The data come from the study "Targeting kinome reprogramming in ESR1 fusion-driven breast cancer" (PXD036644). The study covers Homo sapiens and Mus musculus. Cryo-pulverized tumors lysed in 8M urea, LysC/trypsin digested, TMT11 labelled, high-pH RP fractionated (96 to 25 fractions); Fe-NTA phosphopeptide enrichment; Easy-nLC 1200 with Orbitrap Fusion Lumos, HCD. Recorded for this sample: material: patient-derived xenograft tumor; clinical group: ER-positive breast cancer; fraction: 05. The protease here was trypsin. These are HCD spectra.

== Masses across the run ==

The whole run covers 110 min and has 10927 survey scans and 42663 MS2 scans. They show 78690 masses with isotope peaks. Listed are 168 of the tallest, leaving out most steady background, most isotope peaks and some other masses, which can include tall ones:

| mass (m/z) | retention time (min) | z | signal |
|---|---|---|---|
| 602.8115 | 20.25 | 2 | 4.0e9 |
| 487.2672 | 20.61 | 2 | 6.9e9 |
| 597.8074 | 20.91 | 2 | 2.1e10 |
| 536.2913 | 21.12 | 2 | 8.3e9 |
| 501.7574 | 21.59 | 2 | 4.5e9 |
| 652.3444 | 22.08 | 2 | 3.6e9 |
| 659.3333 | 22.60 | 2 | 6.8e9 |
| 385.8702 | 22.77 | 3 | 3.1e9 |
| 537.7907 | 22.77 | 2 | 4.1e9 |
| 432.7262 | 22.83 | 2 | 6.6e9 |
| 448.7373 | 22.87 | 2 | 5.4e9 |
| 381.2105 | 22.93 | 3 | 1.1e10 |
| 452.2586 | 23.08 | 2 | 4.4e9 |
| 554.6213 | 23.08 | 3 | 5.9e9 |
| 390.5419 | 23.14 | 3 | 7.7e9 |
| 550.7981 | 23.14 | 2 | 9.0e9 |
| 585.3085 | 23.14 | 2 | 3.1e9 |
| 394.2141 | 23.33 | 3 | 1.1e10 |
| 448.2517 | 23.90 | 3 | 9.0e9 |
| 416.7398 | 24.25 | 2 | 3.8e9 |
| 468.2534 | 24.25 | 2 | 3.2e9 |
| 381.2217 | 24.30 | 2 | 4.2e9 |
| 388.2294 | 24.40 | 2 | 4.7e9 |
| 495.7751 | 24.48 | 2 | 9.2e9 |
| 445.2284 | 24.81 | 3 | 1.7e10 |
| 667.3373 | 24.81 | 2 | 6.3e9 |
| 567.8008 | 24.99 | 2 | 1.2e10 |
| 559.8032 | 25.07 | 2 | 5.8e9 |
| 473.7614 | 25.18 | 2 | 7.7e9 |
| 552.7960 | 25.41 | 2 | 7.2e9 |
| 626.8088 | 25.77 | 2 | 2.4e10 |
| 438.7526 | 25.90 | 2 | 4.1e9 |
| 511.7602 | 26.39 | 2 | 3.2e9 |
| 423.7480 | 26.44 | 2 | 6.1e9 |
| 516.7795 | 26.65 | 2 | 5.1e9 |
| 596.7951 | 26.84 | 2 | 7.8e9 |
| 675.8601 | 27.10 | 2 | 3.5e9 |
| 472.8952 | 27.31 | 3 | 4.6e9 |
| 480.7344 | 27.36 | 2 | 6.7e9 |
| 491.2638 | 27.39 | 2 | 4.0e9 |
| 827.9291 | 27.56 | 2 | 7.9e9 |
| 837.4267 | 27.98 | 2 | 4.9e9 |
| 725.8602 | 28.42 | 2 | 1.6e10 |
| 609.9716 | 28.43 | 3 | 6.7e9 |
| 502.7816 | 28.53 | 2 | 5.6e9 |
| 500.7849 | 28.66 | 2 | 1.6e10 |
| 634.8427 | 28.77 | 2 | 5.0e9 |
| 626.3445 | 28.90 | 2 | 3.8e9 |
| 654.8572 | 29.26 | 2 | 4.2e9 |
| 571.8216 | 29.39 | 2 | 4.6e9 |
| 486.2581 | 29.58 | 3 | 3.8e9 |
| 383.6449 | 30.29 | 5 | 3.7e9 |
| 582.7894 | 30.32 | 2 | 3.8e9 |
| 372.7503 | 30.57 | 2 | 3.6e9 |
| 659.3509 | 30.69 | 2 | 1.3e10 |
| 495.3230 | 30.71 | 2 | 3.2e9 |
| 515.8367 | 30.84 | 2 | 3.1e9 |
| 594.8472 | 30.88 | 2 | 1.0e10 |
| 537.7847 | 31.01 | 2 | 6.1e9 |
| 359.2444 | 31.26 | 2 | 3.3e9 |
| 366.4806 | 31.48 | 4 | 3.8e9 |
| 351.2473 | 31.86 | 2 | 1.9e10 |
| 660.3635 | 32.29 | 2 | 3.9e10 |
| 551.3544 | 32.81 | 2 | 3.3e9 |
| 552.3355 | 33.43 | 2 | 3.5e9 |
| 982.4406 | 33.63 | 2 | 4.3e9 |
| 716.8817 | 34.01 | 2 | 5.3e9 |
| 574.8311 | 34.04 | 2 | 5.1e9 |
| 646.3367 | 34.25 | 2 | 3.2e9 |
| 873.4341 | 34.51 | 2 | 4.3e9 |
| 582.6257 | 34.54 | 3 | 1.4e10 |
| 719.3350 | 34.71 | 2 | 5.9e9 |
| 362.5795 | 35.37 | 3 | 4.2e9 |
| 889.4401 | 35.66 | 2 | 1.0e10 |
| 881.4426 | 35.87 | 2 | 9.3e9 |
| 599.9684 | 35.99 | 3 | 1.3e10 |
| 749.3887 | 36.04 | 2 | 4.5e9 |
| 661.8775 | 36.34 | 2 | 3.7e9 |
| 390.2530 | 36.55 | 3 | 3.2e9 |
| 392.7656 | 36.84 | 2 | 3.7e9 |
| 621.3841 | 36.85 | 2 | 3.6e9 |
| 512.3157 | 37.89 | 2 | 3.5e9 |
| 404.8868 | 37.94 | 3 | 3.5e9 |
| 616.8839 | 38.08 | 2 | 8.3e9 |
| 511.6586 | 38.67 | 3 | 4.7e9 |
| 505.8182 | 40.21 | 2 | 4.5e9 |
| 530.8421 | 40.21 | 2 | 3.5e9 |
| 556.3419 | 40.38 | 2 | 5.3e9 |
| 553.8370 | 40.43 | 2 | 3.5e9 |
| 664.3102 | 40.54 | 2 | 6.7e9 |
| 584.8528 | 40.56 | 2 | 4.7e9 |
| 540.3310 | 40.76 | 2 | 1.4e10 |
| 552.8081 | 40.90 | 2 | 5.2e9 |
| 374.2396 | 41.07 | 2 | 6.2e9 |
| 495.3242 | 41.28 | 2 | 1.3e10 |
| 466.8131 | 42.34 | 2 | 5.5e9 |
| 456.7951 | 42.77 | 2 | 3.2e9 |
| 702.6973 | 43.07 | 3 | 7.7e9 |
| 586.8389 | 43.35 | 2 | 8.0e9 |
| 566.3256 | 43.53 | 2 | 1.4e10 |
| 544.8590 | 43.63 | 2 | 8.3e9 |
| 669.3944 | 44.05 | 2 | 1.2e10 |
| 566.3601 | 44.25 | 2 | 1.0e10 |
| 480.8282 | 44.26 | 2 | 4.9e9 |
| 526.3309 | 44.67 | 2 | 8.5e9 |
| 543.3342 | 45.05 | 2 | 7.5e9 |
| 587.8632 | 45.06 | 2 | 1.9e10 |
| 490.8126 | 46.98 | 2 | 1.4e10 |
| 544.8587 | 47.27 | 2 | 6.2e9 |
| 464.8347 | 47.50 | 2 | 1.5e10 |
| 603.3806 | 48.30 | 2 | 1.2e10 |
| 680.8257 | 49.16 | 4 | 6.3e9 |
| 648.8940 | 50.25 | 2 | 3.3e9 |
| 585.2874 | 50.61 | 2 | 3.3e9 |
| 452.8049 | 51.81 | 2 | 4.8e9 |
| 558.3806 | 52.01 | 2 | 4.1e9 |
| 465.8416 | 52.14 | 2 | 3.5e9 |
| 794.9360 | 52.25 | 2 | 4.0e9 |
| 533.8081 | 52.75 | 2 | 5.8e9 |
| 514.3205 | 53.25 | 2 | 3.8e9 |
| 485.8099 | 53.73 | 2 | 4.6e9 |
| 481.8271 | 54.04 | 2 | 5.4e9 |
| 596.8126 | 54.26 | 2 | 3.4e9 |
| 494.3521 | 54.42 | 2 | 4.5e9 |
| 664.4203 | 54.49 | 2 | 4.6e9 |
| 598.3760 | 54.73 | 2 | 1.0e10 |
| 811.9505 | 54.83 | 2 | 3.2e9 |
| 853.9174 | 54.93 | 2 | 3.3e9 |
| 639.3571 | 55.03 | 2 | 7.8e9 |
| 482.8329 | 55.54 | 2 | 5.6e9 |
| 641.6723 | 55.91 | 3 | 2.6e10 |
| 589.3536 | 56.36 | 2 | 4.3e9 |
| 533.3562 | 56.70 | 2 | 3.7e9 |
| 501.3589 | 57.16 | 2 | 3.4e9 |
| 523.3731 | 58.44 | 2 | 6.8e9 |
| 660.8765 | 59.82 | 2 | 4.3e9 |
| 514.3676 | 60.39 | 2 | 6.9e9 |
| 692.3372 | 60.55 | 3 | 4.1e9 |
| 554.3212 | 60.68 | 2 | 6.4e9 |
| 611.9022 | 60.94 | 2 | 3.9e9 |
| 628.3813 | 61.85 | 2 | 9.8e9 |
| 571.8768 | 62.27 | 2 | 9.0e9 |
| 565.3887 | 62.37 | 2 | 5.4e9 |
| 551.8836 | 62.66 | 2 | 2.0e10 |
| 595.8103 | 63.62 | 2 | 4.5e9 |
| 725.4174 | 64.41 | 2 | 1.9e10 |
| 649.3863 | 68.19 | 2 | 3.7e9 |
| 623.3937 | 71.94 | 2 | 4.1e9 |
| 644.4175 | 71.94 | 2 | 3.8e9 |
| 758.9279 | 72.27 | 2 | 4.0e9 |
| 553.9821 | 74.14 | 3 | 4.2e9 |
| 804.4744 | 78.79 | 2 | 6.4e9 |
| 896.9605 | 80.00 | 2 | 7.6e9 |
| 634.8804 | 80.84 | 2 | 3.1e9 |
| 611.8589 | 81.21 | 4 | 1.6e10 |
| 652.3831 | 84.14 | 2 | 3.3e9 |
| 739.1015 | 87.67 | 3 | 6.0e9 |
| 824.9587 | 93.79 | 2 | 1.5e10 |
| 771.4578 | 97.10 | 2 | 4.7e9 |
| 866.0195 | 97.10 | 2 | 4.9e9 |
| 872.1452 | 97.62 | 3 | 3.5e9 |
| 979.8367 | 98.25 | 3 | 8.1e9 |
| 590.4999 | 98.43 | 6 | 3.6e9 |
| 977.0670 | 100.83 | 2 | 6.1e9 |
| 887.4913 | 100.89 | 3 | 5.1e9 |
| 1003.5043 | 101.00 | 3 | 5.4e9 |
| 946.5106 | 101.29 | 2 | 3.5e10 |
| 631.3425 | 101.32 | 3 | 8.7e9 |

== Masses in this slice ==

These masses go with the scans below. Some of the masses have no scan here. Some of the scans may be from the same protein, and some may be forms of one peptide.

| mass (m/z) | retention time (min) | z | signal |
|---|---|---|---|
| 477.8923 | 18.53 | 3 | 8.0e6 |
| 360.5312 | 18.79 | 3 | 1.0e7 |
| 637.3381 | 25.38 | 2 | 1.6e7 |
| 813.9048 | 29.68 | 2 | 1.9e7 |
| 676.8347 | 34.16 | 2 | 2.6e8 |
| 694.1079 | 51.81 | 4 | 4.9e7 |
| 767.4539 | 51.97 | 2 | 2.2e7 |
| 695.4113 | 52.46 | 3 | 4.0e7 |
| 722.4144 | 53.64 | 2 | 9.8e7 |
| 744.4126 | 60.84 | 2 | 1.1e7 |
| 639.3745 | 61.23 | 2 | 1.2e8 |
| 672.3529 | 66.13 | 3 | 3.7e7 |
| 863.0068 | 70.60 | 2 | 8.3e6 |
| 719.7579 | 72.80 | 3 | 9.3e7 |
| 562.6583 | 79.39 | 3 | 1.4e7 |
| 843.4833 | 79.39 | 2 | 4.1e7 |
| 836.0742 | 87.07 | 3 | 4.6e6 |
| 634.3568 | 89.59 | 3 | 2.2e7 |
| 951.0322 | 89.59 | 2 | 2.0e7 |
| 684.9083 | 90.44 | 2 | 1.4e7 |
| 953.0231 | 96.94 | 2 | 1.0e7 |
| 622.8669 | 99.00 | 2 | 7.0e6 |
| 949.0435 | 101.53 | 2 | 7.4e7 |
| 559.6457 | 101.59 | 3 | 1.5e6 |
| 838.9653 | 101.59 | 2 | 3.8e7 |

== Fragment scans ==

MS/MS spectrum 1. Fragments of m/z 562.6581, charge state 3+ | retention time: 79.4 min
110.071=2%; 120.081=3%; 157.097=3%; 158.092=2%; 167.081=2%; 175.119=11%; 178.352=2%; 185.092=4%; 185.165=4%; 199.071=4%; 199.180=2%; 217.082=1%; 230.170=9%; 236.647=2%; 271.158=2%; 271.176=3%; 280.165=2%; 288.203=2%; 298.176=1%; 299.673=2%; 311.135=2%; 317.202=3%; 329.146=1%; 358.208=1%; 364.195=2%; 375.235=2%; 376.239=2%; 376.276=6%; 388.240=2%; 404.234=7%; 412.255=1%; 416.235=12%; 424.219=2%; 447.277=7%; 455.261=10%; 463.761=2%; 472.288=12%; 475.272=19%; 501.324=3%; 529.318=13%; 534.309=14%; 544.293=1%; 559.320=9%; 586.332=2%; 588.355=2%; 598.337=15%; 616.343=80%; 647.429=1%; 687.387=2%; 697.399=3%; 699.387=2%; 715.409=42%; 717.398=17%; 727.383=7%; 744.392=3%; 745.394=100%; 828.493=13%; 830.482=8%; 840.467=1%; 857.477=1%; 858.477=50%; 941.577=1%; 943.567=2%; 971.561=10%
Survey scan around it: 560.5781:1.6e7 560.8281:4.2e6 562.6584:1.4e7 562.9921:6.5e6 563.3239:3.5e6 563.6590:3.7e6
What it could be:
  (+229.16)-GEISELLVGSPSIR, 99%
From: BSD domain-containing protein 1 (BSDC1, Q9NW68)
Fragment matches: 175.119: y1; 288.203: y2; 375.235: y3; 472.288: y4; 236.647: y4^2+; 559.320: y5; 280.165: y5^2+; 715.409: y7; 358.208: y7^2+; 828.493: y8; 941.577: y9; 416.235: b2; 529.318: b3; 745.394: b5; 858.477: b6; 971.561: b7; 158.092: y1-NH3; 271.176: y2-NH3; 455.261: y4-NH3; 271.158: y5-H2O^2+; 697.399: y7-H2O; 598.337: b4-H2O; 727.383: b5-H2O; 840.467: b6-H2O; 388.240: a2; 501.324: a3; 717.398: a5; 830.482: a6; 943.567: a7; 157.097: VG internal; 167.081: SP-H2O internal; 185.092: SP internal; 199.071: SE-H2O internal; 217.082: SE internal; 298.176: PSI internal; 329.146: GSPS internal; 230.170: cleaved tag

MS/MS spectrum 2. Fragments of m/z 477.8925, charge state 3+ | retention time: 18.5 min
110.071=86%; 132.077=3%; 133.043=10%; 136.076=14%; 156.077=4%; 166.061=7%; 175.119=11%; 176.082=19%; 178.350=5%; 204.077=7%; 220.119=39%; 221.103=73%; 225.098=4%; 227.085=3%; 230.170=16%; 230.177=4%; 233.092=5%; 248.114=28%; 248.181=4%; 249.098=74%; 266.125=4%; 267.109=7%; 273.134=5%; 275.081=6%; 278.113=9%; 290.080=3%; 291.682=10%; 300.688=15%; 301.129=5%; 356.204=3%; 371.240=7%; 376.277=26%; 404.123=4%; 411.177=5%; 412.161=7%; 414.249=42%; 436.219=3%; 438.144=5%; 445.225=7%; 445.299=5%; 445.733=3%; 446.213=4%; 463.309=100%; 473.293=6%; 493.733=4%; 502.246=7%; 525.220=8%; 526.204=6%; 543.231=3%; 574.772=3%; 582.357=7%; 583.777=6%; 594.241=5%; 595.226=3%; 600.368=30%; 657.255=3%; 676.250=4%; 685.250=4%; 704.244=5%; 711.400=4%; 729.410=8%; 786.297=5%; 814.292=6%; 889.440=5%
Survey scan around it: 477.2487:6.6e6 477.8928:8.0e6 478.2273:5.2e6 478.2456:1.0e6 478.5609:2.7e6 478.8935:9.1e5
What it could be:
  QHYNC(+57.02)EHSK(+229.16), 99%
From: Serpin H1 (Serpinh1, P19324, Mus musculus)
Fragment matches: 376.277: y1; 463.309: y2; 600.368: y3; 300.688: y3^2+; 729.410: y4; 889.440: y5; 445.225: y5^2+; 502.246: y6^2+; 583.777: y7^2+; 266.125: b2; 543.231: b4; 445.299: y2-H2O; 582.357: y3-H2O; 291.682: y3-H2O^2+; 711.400: y4-H2O; 356.204: y4-H2O^2+; 436.219: y5-H2O^2+; 493.733: y6-NH3^2+; 574.772: y7-H2O^2+; 248.114: b2-H2O; 249.098: b2-NH3; 411.177: b3-H2O; 412.161: b3-NH3; 525.220: b4-H2O; 526.204: b4-NH3; 685.250: b5-H2O; 814.292: b6-H2O; 225.098: HS internal; 267.109: EH internal; 273.134: HY-CO internal; 275.081: NC(+57.02) internal; 278.113: YN internal; 290.080: C(+57.02)E internal; 301.129: HY internal; 404.123: NC(+57.02)E internal; 438.144: YNC(+57.02) internal; 110.071: immonium H; 133.043: immonium C(cam); 136.076: immonium Y; 230.170: cleaved tag

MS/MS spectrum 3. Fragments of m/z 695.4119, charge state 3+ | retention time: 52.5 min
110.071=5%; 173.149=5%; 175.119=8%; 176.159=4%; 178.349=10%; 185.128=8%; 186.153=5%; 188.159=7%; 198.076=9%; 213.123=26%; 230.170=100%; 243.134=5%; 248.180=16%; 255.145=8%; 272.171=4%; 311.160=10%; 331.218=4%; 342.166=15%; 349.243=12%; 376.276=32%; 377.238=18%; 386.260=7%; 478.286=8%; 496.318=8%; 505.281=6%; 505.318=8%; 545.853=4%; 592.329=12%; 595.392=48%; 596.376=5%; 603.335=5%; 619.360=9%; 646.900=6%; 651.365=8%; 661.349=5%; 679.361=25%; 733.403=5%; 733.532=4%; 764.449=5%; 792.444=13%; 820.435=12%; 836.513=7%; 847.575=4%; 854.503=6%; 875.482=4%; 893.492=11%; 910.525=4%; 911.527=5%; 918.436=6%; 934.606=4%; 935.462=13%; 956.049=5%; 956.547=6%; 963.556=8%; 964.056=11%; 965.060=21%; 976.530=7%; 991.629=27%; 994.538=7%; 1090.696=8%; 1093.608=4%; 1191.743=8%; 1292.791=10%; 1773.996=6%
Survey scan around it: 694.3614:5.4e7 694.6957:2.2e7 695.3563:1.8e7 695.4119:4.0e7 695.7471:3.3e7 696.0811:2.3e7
What it could be:
  (+229.16)-FTNSLTTVGSNK(+229.16)K(+229.16), 99%
From: Protein NOXP20 (FAM114A1, Q8IWE2)
Fragment matches: 376.276: y1; 733.532: y2; 847.575: y3; 934.606: y4; 991.629: y5; 496.318: y5^2+; 1090.696: y6; 545.853: y6^2+; 1191.743: y7; 596.376: y7^2+; 1292.791: y8; 646.900: y8^2+; 854.503: y12^2+; 377.238: b1; 478.286: b2; 592.329: b3; 679.361: b4; 792.444: b5; 893.492: b6; 994.538: b7; 1093.608: b8; 661.349: b4-H2O; 875.482: b6-H2O; 976.530: b7-H2O; 349.243: a1; 651.365: a4; 764.449: a5; 230.170: cleaved tag

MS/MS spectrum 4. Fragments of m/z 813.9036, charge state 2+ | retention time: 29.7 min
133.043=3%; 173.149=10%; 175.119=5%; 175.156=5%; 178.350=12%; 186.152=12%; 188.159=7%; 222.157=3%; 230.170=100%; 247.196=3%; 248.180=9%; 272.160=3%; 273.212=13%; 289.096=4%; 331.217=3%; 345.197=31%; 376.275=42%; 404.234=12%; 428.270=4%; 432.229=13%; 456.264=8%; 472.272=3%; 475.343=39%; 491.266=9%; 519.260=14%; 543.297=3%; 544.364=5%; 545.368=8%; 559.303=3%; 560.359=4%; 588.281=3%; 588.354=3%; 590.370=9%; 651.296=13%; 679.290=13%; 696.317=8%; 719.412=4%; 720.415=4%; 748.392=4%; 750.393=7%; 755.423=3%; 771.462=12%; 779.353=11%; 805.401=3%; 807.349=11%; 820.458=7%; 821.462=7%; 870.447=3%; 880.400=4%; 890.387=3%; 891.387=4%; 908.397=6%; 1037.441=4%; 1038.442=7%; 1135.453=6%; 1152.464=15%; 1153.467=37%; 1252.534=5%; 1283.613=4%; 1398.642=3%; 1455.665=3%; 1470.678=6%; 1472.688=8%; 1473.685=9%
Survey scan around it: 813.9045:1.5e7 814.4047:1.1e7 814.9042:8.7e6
What it could be:
  (+229.16)-DSSC(+57.02)QTEDVK(+229.16), 99%
From: NHS-like protein 1 (NHSL1, Q5SYE7)
Fragment matches: 376.275: y1; 475.343: y2; 590.370: y3; 719.412: y4; 820.458: y5; 345.197: b1; 432.229: b2; 519.260: b3; 679.290: b4; 807.349: b5; 908.397: b6; 1037.441: b7; 1152.464: b8; 890.387: b6-H2O; 404.234: a2; 491.266: a3; 651.296: a4; 779.353: a5; 880.400: a6; 133.043: immonium C(cam); 230.170: cleaved tag; 821.462: y5 M+1

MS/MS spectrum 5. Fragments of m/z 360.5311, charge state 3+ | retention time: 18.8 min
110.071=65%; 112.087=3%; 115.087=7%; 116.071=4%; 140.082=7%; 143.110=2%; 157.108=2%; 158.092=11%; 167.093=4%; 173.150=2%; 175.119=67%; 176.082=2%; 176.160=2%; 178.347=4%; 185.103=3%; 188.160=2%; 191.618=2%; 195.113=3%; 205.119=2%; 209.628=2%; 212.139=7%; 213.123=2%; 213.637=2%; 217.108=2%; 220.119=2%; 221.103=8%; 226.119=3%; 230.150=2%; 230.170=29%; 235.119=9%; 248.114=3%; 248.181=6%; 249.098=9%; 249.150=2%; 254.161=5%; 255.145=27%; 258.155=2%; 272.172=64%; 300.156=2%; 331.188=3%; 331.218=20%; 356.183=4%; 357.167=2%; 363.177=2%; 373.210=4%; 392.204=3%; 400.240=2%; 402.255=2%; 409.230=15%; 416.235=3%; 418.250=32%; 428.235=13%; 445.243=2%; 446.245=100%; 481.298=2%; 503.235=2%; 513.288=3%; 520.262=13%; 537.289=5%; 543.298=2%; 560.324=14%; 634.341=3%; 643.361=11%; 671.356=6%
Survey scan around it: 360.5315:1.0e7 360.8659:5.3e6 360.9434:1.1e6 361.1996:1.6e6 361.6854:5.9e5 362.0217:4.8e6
What it could be:
  (+229.16)-ESPQHPR, 99%
From: Pleckstrin homology domain-containing family O member 2 (Plekho2, Q8K124, Mus musculus)
Fragment matches: 175.119: y1; 272.172: y2; 409.230: y3; 205.119: y3^2+; 537.289: y4; 634.341: y5; 446.245: b2; 543.298: b3; 671.356: b4; 157.108: y1-H2O; 158.092: y1-NH3; 254.161: y2-H2O; 255.145: y2-NH3; 392.204: y3-NH3; 520.262: y4-NH3; 428.235: b2-H2O; 331.218: a1; 418.250: a2; 643.361: a4; 226.119: PQ internal; 235.119: HP internal; 363.177: PQH internal; 110.071: immonium H; 112.087: immonium R-NH3; 230.170: cleaved tag

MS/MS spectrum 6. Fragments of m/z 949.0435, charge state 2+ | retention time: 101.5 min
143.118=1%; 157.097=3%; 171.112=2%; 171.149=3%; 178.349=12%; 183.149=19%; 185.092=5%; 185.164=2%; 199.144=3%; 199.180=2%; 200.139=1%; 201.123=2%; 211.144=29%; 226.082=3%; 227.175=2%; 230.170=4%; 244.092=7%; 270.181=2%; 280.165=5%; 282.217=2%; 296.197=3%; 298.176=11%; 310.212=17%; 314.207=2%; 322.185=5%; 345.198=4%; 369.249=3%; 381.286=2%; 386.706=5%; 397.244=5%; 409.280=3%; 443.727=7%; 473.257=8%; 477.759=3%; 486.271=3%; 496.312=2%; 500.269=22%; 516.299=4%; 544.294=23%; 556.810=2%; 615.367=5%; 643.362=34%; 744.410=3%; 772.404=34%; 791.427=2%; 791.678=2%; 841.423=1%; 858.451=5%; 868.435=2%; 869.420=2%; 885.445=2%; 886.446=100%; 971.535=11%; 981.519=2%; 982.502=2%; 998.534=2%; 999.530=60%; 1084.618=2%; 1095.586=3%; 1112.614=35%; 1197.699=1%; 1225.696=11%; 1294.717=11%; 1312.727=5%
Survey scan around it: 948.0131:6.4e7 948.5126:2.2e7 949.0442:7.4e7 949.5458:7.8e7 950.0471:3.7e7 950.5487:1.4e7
What it could be:
  (+229.16)-DQAVENILLSPLVVAS, 99%
From: Serpin H1 (Serpinh1, P19324, Mus musculus)
Fragment matches: 345.198: b1; 473.257: b2; 544.294: b3; 643.362: b4; 772.404: b5; 886.446: b6; 999.530: b7; 1112.614: b8; 1225.696: b9; 1312.727: b10; 868.435: b6-H2O; 869.420: b6-NH3; 981.519: b7-H2O; 982.502: b7-NH3; 1095.586: b8-NH3; 1294.717: b10-H2O; 516.299: a3; 615.367: a4; 744.410: a5; 858.451: a6; 971.535: a7; 1084.618: a8; 1197.699: a9; 143.118: AV-CO internal; 157.097: SP-CO internal; 171.112: AV internal; 171.149: VV-CO internal; 183.149: PL-CO internal; 185.092: SP internal; 199.144: VV internal; 199.180: IL-CO internal; 201.123: LS internal; 211.144: PL internal; 226.082: EN-H2O internal; 227.175: IL internal; 244.092: EN internal; 270.181: VVA internal; 280.165: LSP-H2O internal; 296.197: LLS-H2O internal; 298.176: LSP internal; 310.212: PLV internal; 314.207: LLS internal; 397.244: SPLV internal; 409.280: PLVV internal; 230.170: cleaved tag

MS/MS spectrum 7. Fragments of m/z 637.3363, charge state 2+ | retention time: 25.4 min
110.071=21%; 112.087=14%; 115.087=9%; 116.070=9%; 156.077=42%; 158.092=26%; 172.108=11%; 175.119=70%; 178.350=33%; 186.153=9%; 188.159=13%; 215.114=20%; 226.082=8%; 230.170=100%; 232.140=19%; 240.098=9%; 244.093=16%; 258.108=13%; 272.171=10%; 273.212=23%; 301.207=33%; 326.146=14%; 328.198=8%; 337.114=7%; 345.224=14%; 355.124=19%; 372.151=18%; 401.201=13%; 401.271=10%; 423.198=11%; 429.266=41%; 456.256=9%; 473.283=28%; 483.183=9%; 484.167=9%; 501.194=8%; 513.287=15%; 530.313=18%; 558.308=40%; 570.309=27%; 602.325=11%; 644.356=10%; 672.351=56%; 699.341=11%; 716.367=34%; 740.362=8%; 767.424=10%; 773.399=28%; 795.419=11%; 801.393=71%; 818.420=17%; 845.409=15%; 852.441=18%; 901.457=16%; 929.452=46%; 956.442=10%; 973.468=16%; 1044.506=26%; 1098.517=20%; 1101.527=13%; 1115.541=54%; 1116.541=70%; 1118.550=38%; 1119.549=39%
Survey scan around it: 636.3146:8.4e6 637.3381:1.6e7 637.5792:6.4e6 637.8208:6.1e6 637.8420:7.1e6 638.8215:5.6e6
What it could be:
  (+229.16)-AQENEQIGR, 99%
From: Triacylglycerol hydrolase DDHD2 (Ddhd2, Q80Y98, Mus musculus)
Fragment matches: 175.119: y1; 232.140: y2; 345.224: y3; 473.283: y4; 602.325: y5; 716.367: y6; 845.409: y7; 973.468: y8; 301.207: b1; 429.266: b2; 558.308: b3; 672.351: b4; 801.393: b5; 929.452: b6; 158.092: y1-NH3; 215.114: y2-NH3; 328.198: y3-NH3; 456.256: y4-NH3; 699.341: y6-NH3; 956.442: y8-NH3; 273.212: a1; 401.271: a2; 530.313: a3; 644.356: a4; 773.399: a5; 901.457: a6; 226.082: EN-H2O internal; 240.098: QE-H2O internal; 244.093: EN internal; 258.108: QE internal; 372.151: QEN internal; 501.194: QENE internal; 112.087: immonium R-NH3; 230.170: cleaved tag

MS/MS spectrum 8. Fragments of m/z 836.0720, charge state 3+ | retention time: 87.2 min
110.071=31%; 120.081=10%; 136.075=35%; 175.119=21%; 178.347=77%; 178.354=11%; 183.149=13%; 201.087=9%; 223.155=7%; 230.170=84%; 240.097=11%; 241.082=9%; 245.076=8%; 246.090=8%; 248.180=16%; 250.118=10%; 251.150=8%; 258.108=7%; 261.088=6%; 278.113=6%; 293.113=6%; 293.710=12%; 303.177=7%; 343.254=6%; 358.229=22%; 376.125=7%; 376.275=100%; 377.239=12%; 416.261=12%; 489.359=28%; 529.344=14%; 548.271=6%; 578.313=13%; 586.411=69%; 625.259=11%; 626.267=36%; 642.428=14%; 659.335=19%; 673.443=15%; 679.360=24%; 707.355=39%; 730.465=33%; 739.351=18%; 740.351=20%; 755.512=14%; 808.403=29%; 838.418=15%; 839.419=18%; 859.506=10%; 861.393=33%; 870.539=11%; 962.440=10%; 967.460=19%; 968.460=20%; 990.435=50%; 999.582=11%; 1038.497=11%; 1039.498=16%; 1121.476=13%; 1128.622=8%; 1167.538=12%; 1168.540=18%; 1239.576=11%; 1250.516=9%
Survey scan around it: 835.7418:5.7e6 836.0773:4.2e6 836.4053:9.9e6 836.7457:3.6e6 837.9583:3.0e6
What it could be:
  (+229.16)-QWDSDEMEQEEDILLLQR, 99%
From: Eukaryotic translation initiation factor 2-alpha kinase 3 (EIF2AK3, Q9NZJ5)
Fragment matches: 175.119: y1; 303.177: y2; 416.261: y3; 529.344: y4; 642.428: y5; 755.512: y6; 870.539: y7; 999.582: y8; 1128.622: y9; 358.229: b1; 659.335: b3; 861.393: b5; 990.435: b6; 1121.476: b7; 1250.516: b8; 962.440: a6; 230.170: cleaved tag

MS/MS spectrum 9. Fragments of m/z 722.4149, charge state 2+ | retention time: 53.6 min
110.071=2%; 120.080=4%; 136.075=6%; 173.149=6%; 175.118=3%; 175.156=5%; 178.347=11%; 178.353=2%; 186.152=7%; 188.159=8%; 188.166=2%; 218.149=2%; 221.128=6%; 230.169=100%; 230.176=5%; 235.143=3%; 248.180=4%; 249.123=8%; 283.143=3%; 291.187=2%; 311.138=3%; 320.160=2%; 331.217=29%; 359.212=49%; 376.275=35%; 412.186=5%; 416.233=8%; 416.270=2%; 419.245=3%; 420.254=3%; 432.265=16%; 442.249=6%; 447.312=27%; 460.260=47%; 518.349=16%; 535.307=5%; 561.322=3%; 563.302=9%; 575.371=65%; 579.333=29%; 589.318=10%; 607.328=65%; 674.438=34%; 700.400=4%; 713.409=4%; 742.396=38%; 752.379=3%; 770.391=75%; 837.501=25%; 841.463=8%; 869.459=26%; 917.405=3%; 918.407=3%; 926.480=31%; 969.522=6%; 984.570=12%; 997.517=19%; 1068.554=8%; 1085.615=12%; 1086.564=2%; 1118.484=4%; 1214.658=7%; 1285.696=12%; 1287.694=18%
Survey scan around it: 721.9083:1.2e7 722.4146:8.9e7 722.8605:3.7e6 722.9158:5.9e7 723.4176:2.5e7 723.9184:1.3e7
What it could be:
  (+229.16)-ETFYVGAAK(+229.16), 99%
From: Fas apoptotic inhibitory molecule 1 (FAIM, Q9NVQ4)
Fragment matches: 376.275: y1; 447.312: y2; 518.349: y3; 575.371: y4; 674.438: y5; 837.501: y6; 984.570: y7; 1085.615: y8; 359.212: b1; 460.260: b2; 607.328: b3; 770.391: b4; 869.459: b5; 926.480: b6; 997.517: b7; 1068.554: b8; 442.249: b2-H2O; 589.318: b3-H2O; 752.379: b4-H2O; 331.217: a1; 432.265: a2; 579.333: a3; 742.396: a4; 841.463: a5; 969.522: a7; 713.409: precursor-H2O^2+; 221.128: TF-CO internal; 249.123: TF internal; 283.143: FY-CO internal; 311.138: FY internal; 320.160: YVG internal; 412.186: TFY internal; 120.080: immonium F; 136.075: immonium Y; 230.169: cleaved tag

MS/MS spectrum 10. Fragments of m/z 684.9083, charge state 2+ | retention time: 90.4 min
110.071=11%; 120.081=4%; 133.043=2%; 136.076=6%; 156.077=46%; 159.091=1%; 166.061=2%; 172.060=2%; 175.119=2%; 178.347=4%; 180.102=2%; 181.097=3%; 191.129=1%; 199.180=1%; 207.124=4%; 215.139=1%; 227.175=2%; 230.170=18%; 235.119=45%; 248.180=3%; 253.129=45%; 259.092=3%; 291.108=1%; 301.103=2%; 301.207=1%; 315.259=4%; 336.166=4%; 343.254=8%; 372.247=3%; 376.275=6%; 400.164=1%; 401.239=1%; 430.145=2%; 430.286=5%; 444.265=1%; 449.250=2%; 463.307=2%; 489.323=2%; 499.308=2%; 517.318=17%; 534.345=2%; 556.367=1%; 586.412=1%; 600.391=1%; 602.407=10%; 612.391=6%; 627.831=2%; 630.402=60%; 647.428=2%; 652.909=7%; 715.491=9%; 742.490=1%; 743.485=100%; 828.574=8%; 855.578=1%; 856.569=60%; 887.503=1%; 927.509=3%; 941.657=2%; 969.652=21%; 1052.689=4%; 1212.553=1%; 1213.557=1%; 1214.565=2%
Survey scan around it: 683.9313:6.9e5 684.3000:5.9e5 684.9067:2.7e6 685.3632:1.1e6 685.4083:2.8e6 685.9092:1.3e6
What it could be:
  (+229.16)-LSSLIILM(+15.99)PH, 99%
From: Serpin H1 (Serpinh1, P19324, Mus musculus)
Fragment matches: 156.077: y1; 253.129: y2; 400.164: y3; 343.254: b1; 430.286: b2; 517.318: b3; 630.402: b4; 743.485: b5; 856.569: b6; 969.652: b7; 235.119: y2-H2O; 336.166: y3-CH4SO; 449.250: y4-CH4SO; 499.308: b3-H2O; 612.391: b4-H2O; 1052.689: b8-CH4SO; 315.259: a1; 489.323: a3; 602.407: a4; 715.491: a5; 828.574: a6; 941.657: a7; 652.909: precursor-CH4SO^2+; 199.180: LI-CO internal; 227.175: LI internal; 401.239: SSLI internal; 110.071: immonium H; 230.170: cleaved tag

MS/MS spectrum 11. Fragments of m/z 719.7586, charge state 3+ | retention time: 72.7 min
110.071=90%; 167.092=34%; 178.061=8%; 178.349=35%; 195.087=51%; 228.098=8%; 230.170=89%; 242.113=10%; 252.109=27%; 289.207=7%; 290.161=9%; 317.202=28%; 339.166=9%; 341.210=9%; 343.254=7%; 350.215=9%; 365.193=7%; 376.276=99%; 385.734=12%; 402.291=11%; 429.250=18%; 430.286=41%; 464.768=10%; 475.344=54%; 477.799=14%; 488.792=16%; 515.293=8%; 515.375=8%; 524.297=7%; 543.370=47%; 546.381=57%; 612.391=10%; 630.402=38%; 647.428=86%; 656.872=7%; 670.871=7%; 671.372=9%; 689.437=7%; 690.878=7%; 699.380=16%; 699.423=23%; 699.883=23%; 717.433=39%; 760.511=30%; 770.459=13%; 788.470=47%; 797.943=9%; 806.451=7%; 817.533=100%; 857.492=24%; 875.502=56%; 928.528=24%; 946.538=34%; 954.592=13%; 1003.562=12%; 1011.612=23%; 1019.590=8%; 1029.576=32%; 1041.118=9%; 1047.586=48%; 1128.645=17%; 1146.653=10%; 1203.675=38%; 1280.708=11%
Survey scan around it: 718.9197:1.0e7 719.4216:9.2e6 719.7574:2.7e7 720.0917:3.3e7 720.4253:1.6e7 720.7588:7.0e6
What it could be:
  (+229.16)-SLLSSASATVGHGLTAVK(+229.16), 99%
From: Protein NOXP20 (FAM114A1, Q8IWE2)
Fragment matches: 376.276: y1; 475.344: y2; 546.381: y3; 647.428: y4; 760.511: y5; 817.533: y6; 954.592: y7; 477.799: y7^2+; 1011.612: y8; 317.202: b1; 430.286: b2; 543.370: b3; 630.402: b4; 717.433: b5; 788.470: b6; 875.502: b7; 946.538: b8; 1047.586: b9; 1146.653: b10; 1203.675: b11; 670.871: b12^2+; 699.380: b13^2+; 806.451: b15^2+; 612.391: b4-H2O; 699.423: b5-H2O; 770.459: b6-H2O; 857.492: b7-H2O; 928.528: b8-H2O; 1029.576: b9-H2O; 1128.645: b10-H2O; 289.207: a1; 402.291: a2; 515.375: a3; 689.437: a5; 1019.590: a9; 167.092: GH-CO internal; 195.087: GH internal; 252.109: GHG internal; 365.193: GHGL internal; 110.071: immonium H; 230.170: cleaved tag; 671.372: b12^2+ M+1; 699.883: b13^2+ M+1

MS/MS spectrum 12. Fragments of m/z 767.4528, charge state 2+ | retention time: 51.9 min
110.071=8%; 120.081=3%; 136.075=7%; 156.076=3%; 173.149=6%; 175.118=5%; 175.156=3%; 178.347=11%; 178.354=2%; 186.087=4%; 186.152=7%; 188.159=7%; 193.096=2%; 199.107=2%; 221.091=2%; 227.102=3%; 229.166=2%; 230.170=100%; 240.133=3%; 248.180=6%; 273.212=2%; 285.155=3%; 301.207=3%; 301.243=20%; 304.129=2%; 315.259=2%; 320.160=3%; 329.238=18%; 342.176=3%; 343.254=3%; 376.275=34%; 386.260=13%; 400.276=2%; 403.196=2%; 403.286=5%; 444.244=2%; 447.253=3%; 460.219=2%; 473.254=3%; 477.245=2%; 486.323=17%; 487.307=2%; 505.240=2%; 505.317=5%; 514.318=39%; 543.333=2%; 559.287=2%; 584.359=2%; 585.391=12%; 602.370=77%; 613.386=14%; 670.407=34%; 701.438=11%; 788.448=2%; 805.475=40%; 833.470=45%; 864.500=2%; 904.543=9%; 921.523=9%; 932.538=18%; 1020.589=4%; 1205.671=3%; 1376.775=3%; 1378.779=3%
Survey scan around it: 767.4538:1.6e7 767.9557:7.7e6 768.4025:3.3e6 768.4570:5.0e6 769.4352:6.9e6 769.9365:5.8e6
What it could be:
  (+229.16)-VGQVGYVPEK(+229.16), 99%
From: F-BAR and double SH3 domains protein 2 (FCHSD2, O94868)
Fragment matches: 376.275: y1; 505.317: y2; 602.370: y3; 701.438: y4; 864.500: y5; 921.523: y6; 1020.589: y7; 1205.671: y9; 329.238: b1; 386.260: b2; 514.318: b3; 613.386: b4; 670.407: b5; 833.470: b6; 932.538: b7; 487.307: y2-H2O; 584.359: y3-H2O; 301.243: a1; 486.323: a3; 585.391: a4; 805.475: a6; 904.543: a7; 186.087: GQ internal; 193.096: GY-CO internal; 199.107: PE-CO internal; 221.091: GY internal; 227.102: PE internal; 285.155: GQV internal; 320.160: VGY internal; 342.176: GQVG internal; 136.075: immonium Y; 230.170: cleaved tag

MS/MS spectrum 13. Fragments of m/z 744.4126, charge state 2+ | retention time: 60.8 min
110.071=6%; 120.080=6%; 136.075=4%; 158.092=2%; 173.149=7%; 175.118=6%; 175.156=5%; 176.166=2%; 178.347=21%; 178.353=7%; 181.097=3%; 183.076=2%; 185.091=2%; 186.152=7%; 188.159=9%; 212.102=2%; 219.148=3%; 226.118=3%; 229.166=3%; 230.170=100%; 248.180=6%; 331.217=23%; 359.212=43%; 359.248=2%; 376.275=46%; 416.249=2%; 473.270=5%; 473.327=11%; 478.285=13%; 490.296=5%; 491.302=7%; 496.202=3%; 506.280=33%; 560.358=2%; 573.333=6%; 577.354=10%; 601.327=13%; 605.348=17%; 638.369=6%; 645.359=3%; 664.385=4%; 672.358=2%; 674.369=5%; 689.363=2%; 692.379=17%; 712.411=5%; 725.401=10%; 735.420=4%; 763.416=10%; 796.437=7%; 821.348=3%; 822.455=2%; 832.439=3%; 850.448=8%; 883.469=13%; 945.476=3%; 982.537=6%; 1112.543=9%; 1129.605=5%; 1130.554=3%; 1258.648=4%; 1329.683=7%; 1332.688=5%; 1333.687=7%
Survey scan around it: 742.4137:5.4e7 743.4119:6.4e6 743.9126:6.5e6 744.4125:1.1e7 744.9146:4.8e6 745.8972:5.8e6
What it could be:
  (+229.16)-EFVSASFDK(+229.16), 99%
From: DDB1- and CUL4-associated factor 13 (DCAF13, Q9NV06)
Fragment matches: 376.275: y1; 491.302: y2; 638.369: y3; 725.401: y4; 796.437: y5; 883.469: y6; 982.537: y7; 1129.605: y8; 359.212: b1; 506.280: b2; 605.348: b3; 692.379: b4; 763.416: b5; 850.448: b6; 1112.543: b8; 359.248: y1-NH3; 674.369: b4-H2O; 832.439: b6-H2O; 331.217: a1; 478.285: a2; 577.354: a3; 664.385: a4; 735.420: a5; 822.455: a6; 120.080: immonium F; 230.170: cleaved tag

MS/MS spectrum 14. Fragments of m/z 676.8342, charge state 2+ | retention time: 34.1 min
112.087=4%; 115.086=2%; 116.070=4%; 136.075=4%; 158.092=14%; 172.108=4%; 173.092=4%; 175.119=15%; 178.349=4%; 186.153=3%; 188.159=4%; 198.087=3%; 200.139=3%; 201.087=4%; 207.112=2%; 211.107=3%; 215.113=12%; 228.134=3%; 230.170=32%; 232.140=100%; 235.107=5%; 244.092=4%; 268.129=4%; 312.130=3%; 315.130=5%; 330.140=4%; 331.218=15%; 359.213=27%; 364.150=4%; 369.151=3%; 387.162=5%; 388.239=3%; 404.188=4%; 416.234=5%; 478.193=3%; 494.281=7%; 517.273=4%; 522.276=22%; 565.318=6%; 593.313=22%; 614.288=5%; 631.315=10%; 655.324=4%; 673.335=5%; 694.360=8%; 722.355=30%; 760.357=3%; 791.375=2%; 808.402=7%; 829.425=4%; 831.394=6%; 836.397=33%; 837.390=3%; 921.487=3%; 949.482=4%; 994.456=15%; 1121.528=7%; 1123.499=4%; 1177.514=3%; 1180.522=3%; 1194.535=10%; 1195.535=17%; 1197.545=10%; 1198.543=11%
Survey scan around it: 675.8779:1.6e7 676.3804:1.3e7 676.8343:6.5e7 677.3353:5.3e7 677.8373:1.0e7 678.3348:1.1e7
What it could be:
  (+229.16)-EYAENIGDGR, 99%
From: Beta-catenin-like protein 1 (CTNNBL1, Q8WYA6)
Fragment matches: 175.119: y1; 232.140: y2; 404.188: y4; 517.273: y5; 631.315: y6; 760.357: y7; 831.394: y8; 994.456: y9; 359.213: b1; 522.276: b2; 593.313: b3; 722.355: b4; 836.397: b5; 949.482: b6; 1121.528: b8; 158.092: y1-NH3; 215.113: y2-NH3; 330.140: y3-NH3; 387.162: y4-NH3; 614.288: y6-NH3; 331.218: a1; 494.281: a2; 565.318: a3; 694.360: a4; 808.402: a5; 921.487: a6; 173.092: AE-CO internal; 200.139: NI-CO internal; 201.087: AE internal; 207.112: YA-CO internal; 228.134: NI internal; 235.107: YA internal; 244.092: EN internal; 315.130: AEN internal; 364.150: YAE internal; 478.193: YAEN internal; 112.087: immonium R-NH3; 136.075: immonium Y; 230.170: cleaved tag

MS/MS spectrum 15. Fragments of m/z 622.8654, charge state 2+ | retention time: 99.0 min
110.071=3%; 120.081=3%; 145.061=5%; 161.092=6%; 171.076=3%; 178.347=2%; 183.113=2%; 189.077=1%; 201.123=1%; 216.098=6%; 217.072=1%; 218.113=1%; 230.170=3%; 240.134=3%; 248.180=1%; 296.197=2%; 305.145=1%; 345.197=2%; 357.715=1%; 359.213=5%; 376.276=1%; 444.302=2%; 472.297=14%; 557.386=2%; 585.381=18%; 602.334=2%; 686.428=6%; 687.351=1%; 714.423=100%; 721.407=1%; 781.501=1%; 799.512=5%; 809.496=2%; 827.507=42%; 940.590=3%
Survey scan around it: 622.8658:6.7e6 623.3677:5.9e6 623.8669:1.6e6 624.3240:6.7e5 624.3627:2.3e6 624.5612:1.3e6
What it could be:
  (+229.16)-ELIEIISGAA, 99%
From: ATP synthase F(1) complex subunit gamma, mitochondrial (ATP5F1C, P36542)
Fragment matches: 161.092: y2; 218.113: y3; 305.145: y4; 359.213: b1; 472.297: b2; 585.381: b3; 714.423: b4; 827.507: b5; 940.590: b6; 809.496: b5-H2O; 444.302: a2; 557.386: a3; 686.428: a4; 799.512: a5; 145.061: SG internal; 183.113: IS-H2O internal; 201.123: IS internal; 216.098: SGA internal; 230.170: cleaved tag

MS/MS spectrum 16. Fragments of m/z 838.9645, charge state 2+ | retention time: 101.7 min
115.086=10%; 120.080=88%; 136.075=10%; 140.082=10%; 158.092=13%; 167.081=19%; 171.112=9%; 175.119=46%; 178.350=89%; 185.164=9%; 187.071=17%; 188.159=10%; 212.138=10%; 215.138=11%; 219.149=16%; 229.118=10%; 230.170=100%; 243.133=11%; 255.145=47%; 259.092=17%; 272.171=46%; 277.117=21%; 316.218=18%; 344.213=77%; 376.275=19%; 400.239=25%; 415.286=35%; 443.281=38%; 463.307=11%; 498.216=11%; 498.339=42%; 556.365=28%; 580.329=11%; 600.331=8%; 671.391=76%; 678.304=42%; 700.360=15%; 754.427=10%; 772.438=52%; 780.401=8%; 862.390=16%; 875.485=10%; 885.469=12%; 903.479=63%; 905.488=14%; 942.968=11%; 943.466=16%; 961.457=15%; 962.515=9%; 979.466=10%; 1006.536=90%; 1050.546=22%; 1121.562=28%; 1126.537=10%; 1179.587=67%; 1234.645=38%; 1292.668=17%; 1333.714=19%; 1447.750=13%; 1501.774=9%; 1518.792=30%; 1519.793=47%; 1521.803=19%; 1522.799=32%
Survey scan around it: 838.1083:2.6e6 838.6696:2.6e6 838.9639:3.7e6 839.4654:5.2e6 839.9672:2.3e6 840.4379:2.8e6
What it could be:
  (+229.16)-NVLDTMFELLPR, 99%
From: Two pore channel protein 1 (TPCN1, Q9ULQ1)
Fragment matches: 175.119: y1; 272.171: y2; 498.339: y4; 905.488: y7; 1006.536: y8; 1121.562: y9; 1234.645: y10; 1333.714: y11; 344.213: b1; 443.281: b2; 556.365: b3; 671.391: b4; 772.438: b5; 903.479: b6; 1050.546: b7; 1179.587: b8; 1292.668: b9; 158.092: y1-NH3; 255.145: y2-NH3; 754.427: b5-H2O; 885.469: b6-H2O; 316.218: a1; 415.286: a2; 875.485: a6; 215.138: EL-CO internal; 229.118: LD internal; 243.133: EL internal; 277.117: FE internal; 120.080: immonium F; 230.170: cleaved tag

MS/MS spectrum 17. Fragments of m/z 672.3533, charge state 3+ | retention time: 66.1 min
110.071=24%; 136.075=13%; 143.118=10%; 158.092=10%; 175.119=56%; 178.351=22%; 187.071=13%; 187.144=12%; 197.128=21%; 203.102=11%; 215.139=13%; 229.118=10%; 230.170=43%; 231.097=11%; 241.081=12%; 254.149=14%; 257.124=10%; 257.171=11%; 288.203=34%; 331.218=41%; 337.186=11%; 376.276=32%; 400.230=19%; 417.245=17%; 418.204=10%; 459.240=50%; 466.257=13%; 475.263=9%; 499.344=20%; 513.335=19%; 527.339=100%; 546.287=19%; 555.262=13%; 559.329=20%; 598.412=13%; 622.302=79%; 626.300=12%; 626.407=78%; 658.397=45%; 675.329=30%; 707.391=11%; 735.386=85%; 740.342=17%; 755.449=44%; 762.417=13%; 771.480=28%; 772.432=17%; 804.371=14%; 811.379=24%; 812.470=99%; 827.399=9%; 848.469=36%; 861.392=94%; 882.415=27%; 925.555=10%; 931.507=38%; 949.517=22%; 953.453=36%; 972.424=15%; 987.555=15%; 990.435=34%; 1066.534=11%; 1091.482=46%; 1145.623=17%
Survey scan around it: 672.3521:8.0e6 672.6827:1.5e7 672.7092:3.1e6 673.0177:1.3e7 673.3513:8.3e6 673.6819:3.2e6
What it could be:
  (+229.16)-NDYLLTLAAANAHQDR, 99%
From: F-BAR and double SH3 domains protein 2 (FCHSD2, O94868)
Fragment matches: 175.119: y1; 418.204: y3; 555.262: y4; 626.300: y5; 740.342: y6; 811.379: y7; 882.415: y8; 953.453: y9; 1066.534: y10; 459.240: b2; 622.302: b3; 735.386: b4; 848.469: b5; 949.517: b6; 158.092: y1-NH3; 931.507: b6-H2O; 707.391: a4; 257.124: AAN internal; 110.071: immonium H; 136.075: immonium Y; 230.170: cleaved tag

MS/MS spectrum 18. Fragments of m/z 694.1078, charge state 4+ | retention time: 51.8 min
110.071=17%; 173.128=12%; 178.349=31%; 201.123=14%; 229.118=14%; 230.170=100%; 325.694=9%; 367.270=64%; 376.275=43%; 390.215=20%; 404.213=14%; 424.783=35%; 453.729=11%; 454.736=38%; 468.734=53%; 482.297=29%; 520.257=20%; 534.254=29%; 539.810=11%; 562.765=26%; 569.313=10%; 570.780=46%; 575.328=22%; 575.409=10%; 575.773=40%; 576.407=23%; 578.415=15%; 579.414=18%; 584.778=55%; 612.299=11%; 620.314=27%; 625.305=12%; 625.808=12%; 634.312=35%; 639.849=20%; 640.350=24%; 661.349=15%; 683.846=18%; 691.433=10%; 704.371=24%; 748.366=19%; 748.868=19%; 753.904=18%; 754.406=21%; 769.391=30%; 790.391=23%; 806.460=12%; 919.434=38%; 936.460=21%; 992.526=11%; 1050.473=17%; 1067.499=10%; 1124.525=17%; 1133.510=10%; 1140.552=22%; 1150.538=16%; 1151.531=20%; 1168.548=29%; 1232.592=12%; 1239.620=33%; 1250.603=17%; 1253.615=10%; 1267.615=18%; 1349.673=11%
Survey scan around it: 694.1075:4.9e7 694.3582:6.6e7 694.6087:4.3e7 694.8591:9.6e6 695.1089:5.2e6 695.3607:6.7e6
What it could be:
  (+229.16)-YREEEMTVVEEADDDK(+229.16)K(+229.16), 99%
From: Beta-catenin-like protein 1 (CTNNBL1, Q8WYA6)
Fragment matches: 376.275: y1; 367.270: y2^2+; 424.783: y3^2+; 482.297: y4^2+; 539.810: y5^2+; 575.328: y6^2+; 639.849: y7^2+; 704.371: y8^2+; 753.904: y9^2+; 404.213: b4^2+; 936.460: b5; 468.734: b5^2+; 1067.499: b6; 534.254: b6^2+; 1168.548: b7; 584.778: b7^2+; 1267.615: b8; 634.312: b8^2+; 683.846: b9^2+; 748.366: b10^2+; 661.349: b3-NH3; 790.391: b4-NH3; 919.434: b5-NH3; 1050.473: b6-NH3; 1150.538: b7-H2O; 1151.531: b7-NH3; 575.773: b7-H2O^2+; 625.305: b8-H2O^2+; 1140.552: a7; 1239.620: a8; 173.128: TV-CO internal; 201.123: TV internal; 229.118: VE internal; 230.170: cleaved tag; 625.808: b8-H2O^2+ M+1; 640.350: y7^2+ M+1; 748.868: b10^2+ M+1; 754.406: y9^2+ M+1

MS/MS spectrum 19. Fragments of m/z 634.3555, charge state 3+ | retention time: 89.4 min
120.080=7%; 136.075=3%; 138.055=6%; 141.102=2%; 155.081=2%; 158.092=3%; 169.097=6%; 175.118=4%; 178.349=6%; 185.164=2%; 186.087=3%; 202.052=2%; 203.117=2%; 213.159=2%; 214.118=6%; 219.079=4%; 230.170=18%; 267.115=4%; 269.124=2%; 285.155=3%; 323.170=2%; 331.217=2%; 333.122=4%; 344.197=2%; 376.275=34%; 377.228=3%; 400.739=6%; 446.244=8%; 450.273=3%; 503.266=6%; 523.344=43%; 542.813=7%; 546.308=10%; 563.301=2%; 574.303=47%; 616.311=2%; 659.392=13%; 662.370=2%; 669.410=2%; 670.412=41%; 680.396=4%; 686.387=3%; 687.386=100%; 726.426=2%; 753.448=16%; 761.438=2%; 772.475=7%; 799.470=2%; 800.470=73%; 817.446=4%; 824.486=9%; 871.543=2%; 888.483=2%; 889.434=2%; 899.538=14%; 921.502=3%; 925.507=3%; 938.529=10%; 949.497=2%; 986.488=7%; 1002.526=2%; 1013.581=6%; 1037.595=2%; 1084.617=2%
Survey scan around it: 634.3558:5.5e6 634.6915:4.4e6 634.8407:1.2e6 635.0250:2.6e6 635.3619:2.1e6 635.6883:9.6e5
What it could be:
  (+229.16)-TDGALLVNAM(+15.99)FFK(+229.16), 99%
From: Serpin H1 (Serpinh1, P19324, Mus musculus)
Fragment matches: 376.275: y1; 523.344: y2; 670.412: y3; 817.446: y4; 888.483: y5; 1002.526: y6; 331.217: b1; 446.244: b2; 503.266: b3; 574.303: b4; 687.386: b5; 800.470: b6; 899.538: b7; 1013.581: b8; 1084.617: b9; 753.448: y4-CH4SO; 824.486: y5-CH4SO; 938.529: y6-CH4SO; 1037.595: y7-CH4SO; 546.308: a4; 659.392: a5; 772.475: a6; 871.543: a7; 158.092: NA-CO internal; 185.164: LV-CO internal; 186.087: NA internal; 213.159: LV internal; 214.118: VN internal; 219.079: AM(+15.99) internal; 285.155: VNA internal; 333.122: NAM(+15.99) internal; 120.080: immonium F; 230.170: cleaved tag

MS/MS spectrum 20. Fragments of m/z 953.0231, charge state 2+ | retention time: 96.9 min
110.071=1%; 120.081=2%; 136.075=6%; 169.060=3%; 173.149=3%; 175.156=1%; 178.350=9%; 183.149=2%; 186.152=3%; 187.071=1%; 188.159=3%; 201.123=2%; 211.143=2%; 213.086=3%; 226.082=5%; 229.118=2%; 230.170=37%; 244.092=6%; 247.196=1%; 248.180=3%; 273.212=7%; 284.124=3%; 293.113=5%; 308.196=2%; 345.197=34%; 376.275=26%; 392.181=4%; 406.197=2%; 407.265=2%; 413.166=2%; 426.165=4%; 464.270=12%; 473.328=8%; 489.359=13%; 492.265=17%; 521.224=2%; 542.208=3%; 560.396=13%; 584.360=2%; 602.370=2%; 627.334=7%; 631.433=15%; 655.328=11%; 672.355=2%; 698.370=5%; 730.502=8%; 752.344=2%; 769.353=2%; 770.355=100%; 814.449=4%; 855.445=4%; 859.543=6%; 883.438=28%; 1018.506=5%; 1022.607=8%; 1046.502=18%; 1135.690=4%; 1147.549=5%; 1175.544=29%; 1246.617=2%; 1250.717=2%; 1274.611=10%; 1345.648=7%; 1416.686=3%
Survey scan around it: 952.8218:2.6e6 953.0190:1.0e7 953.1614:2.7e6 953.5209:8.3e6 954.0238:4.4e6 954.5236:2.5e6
What it could be:
  (+229.16)-DFYDIYEVAALK(+229.16), 99%
From: Two pore channel protein 1 (TPCN1, Q9ULQ1)
Fragment matches: 376.275: y1; 489.359: y2; 560.396: y3; 631.433: y4; 730.502: y5; 859.543: y6; 1022.607: y7; 1135.690: y8; 1250.717: y9; 345.197: b1; 492.265: b2; 655.328: b3; 770.355: b4; 883.438: b5; 1046.502: b6; 1175.544: b7; 1274.611: b8; 1345.648: b9; 1416.686: b10; 752.344: b4-H2O; 464.270: a2; 627.334: a3; 855.445: a5; 1018.506: a6; 1147.549: a7; 1246.617: a8; 201.123: DI-CO internal; 229.118: DI internal; 293.113: YE internal; 392.181: YDI internal; 406.197: IYE internal; 426.165: FYD internal; 521.224: DIYE internal; 120.081: immonium F; 136.075: immonium Y; 230.170: cleaved tag

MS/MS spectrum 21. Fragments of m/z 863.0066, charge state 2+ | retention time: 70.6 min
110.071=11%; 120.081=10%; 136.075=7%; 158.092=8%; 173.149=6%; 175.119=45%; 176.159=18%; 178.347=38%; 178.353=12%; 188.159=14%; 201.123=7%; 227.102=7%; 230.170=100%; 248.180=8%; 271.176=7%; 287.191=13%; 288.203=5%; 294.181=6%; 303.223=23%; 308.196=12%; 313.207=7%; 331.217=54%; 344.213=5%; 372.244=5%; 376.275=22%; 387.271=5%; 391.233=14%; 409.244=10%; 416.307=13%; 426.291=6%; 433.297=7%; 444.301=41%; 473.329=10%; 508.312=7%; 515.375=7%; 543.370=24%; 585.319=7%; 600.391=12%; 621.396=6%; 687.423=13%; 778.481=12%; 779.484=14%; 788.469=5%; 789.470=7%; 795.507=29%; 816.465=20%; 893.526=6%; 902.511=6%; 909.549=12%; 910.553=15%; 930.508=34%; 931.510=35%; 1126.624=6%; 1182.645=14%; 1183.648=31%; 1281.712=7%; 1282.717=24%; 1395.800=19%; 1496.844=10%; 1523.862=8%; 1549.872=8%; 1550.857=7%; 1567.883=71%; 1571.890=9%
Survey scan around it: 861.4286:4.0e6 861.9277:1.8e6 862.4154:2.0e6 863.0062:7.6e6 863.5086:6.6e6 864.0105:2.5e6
What it could be:
  (+229.16)-TLVGSENPPLTVIR, 99%
From: Ras GTPase-activating-like protein IQGAP2 (IQGAP2, Q13576)
Fragment matches: 175.119: y1; 288.203: y2; 387.271: y3; 795.507: y7; 909.549: y8; 1182.645: y11; 1281.712: y12; 331.217: b1; 444.301: b2; 543.370: b3; 600.391: b4; 687.423: b5; 816.465: b6; 930.508: b7; 158.092: y1-NH3; 271.176: y2-NH3; 778.481: y7-NH3; 426.291: b2-H2O; 303.223: a1; 416.307: a2; 515.375: a3; 788.469: a6; 902.511: a7; 308.196: PPL internal; 409.244: PPLT internal; 508.312: PPLTV internal; 621.396: PPLTVI internal; 230.170: cleaved tag; 931.510: b7 M+1

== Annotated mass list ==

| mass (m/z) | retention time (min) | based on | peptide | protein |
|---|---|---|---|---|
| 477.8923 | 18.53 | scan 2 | QHYNC(+57.02)EHSK(+229.16) | Serpinh1 |
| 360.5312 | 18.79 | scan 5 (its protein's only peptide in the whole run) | (+229.16)-ESPQHPR | Plekho2 (rests on one peptide) |
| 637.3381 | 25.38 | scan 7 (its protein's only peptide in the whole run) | (+229.16)-AQENEQIGR | Ddhd2 (rests on one peptide) |
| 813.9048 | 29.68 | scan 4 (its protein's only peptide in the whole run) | (+229.16)-DSSC(+57.02)QTEDVK(+229.16) | NHSL1 (rests on one peptide) |
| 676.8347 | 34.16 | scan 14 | (+229.16)-EYAENIGDGR | CTNNBL1 |
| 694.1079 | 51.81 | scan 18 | (+229.16)-YREEEMTVVEEADDDK(+229.16)K(+229.16) | CTNNBL1 |
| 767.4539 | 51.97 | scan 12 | (+229.16)-VGQVGYVPEK(+229.16) | FCHSD2 |
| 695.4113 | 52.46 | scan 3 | (+229.16)-FTNSLTTVGSNK(+229.16)K(+229.16) | FAM114A1 |
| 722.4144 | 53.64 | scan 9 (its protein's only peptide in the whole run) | (+229.16)-ETFYVGAAK(+229.16) | FAIM (rests on one peptide) |
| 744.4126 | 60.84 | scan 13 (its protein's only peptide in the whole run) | (+229.16)-EFVSASFDK(+229.16) | DCAF13 (rests on one peptide) |
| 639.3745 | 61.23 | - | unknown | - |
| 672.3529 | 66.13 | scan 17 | (+229.16)-NDYLLTLAAANAHQDR | FCHSD2 |
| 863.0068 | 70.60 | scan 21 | (+229.16)-TLVGSENPPLTVIR | IQGAP2 |
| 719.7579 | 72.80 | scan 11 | (+229.16)-SLLSSASATVGHGLTAVK(+229.16) | FAM114A1 |
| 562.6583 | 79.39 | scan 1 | (+229.16)-GEISELLVGSPSIR | BSDC1 |
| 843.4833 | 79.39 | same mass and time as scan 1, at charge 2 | (+229.16)-GEISELLVGSPSIR | BSDC1 |
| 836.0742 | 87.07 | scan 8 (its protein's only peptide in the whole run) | (+229.16)-QWDSDEMEQEEDILLLQR | EIF2AK3 (rests on one peptide) |
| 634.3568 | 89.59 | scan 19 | (+229.16)-TDGALLVNAM(+15.99)FFK(+229.16) | Serpinh1 |
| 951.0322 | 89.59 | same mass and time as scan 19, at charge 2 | (+229.16)-TDGALLVNAM(+15.99)FFK(+229.16) | Serpinh1 |
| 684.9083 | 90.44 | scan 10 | (+229.16)-LSSLIILM(+15.99)PH | Serpinh1 |
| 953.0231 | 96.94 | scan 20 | (+229.16)-DFYDIYEVAALK(+229.16) | TPCN1 |
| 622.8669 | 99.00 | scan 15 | (+229.16)-ELIEIISGAA | ATP5F1C |
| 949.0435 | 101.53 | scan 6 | (+229.16)-DQAVENILLSPLVVAS | Serpinh1 |
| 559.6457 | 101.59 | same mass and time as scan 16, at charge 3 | (+229.16)-NVLDTMFELLPR | TPCN1 |
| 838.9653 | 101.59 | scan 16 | (+229.16)-NVLDTMFELLPR | TPCN1 |

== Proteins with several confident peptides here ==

- Scans 2, 6, 10 and 19: 4 peptides of Serpin H1 (Serpinh1, P19324, Mus musculus). These scans cover residues 60-75, 151-159, 194-206 and 263-272 of its 417 residues.
- Scans 3 and 11: 2 peptides of Protein NOXP20 (FAM114A1, Q8IWE2). These scans cover residues 136-153 and 504-516 of its 563 residues.
- Scans 12 and 17: 2 peptides of F-BAR and double SH3 domains protein 2 (FCHSD2, O94868). These scans cover residues 209-224 and 514-523 of its 740 residues.
- Scans 14 and 18: 2 peptides of Beta-catenin-like protein 1 (CTNNBL1, Q8WYA6). These scans cover residues 41-57 and 535-544 of its 563 residues.
- Scans 16 and 20: 2 peptides of Two pore channel protein 1 (TPCN1, Q9ULQ1). These scans cover residues 398-409 and 555-566 of its 816 residues.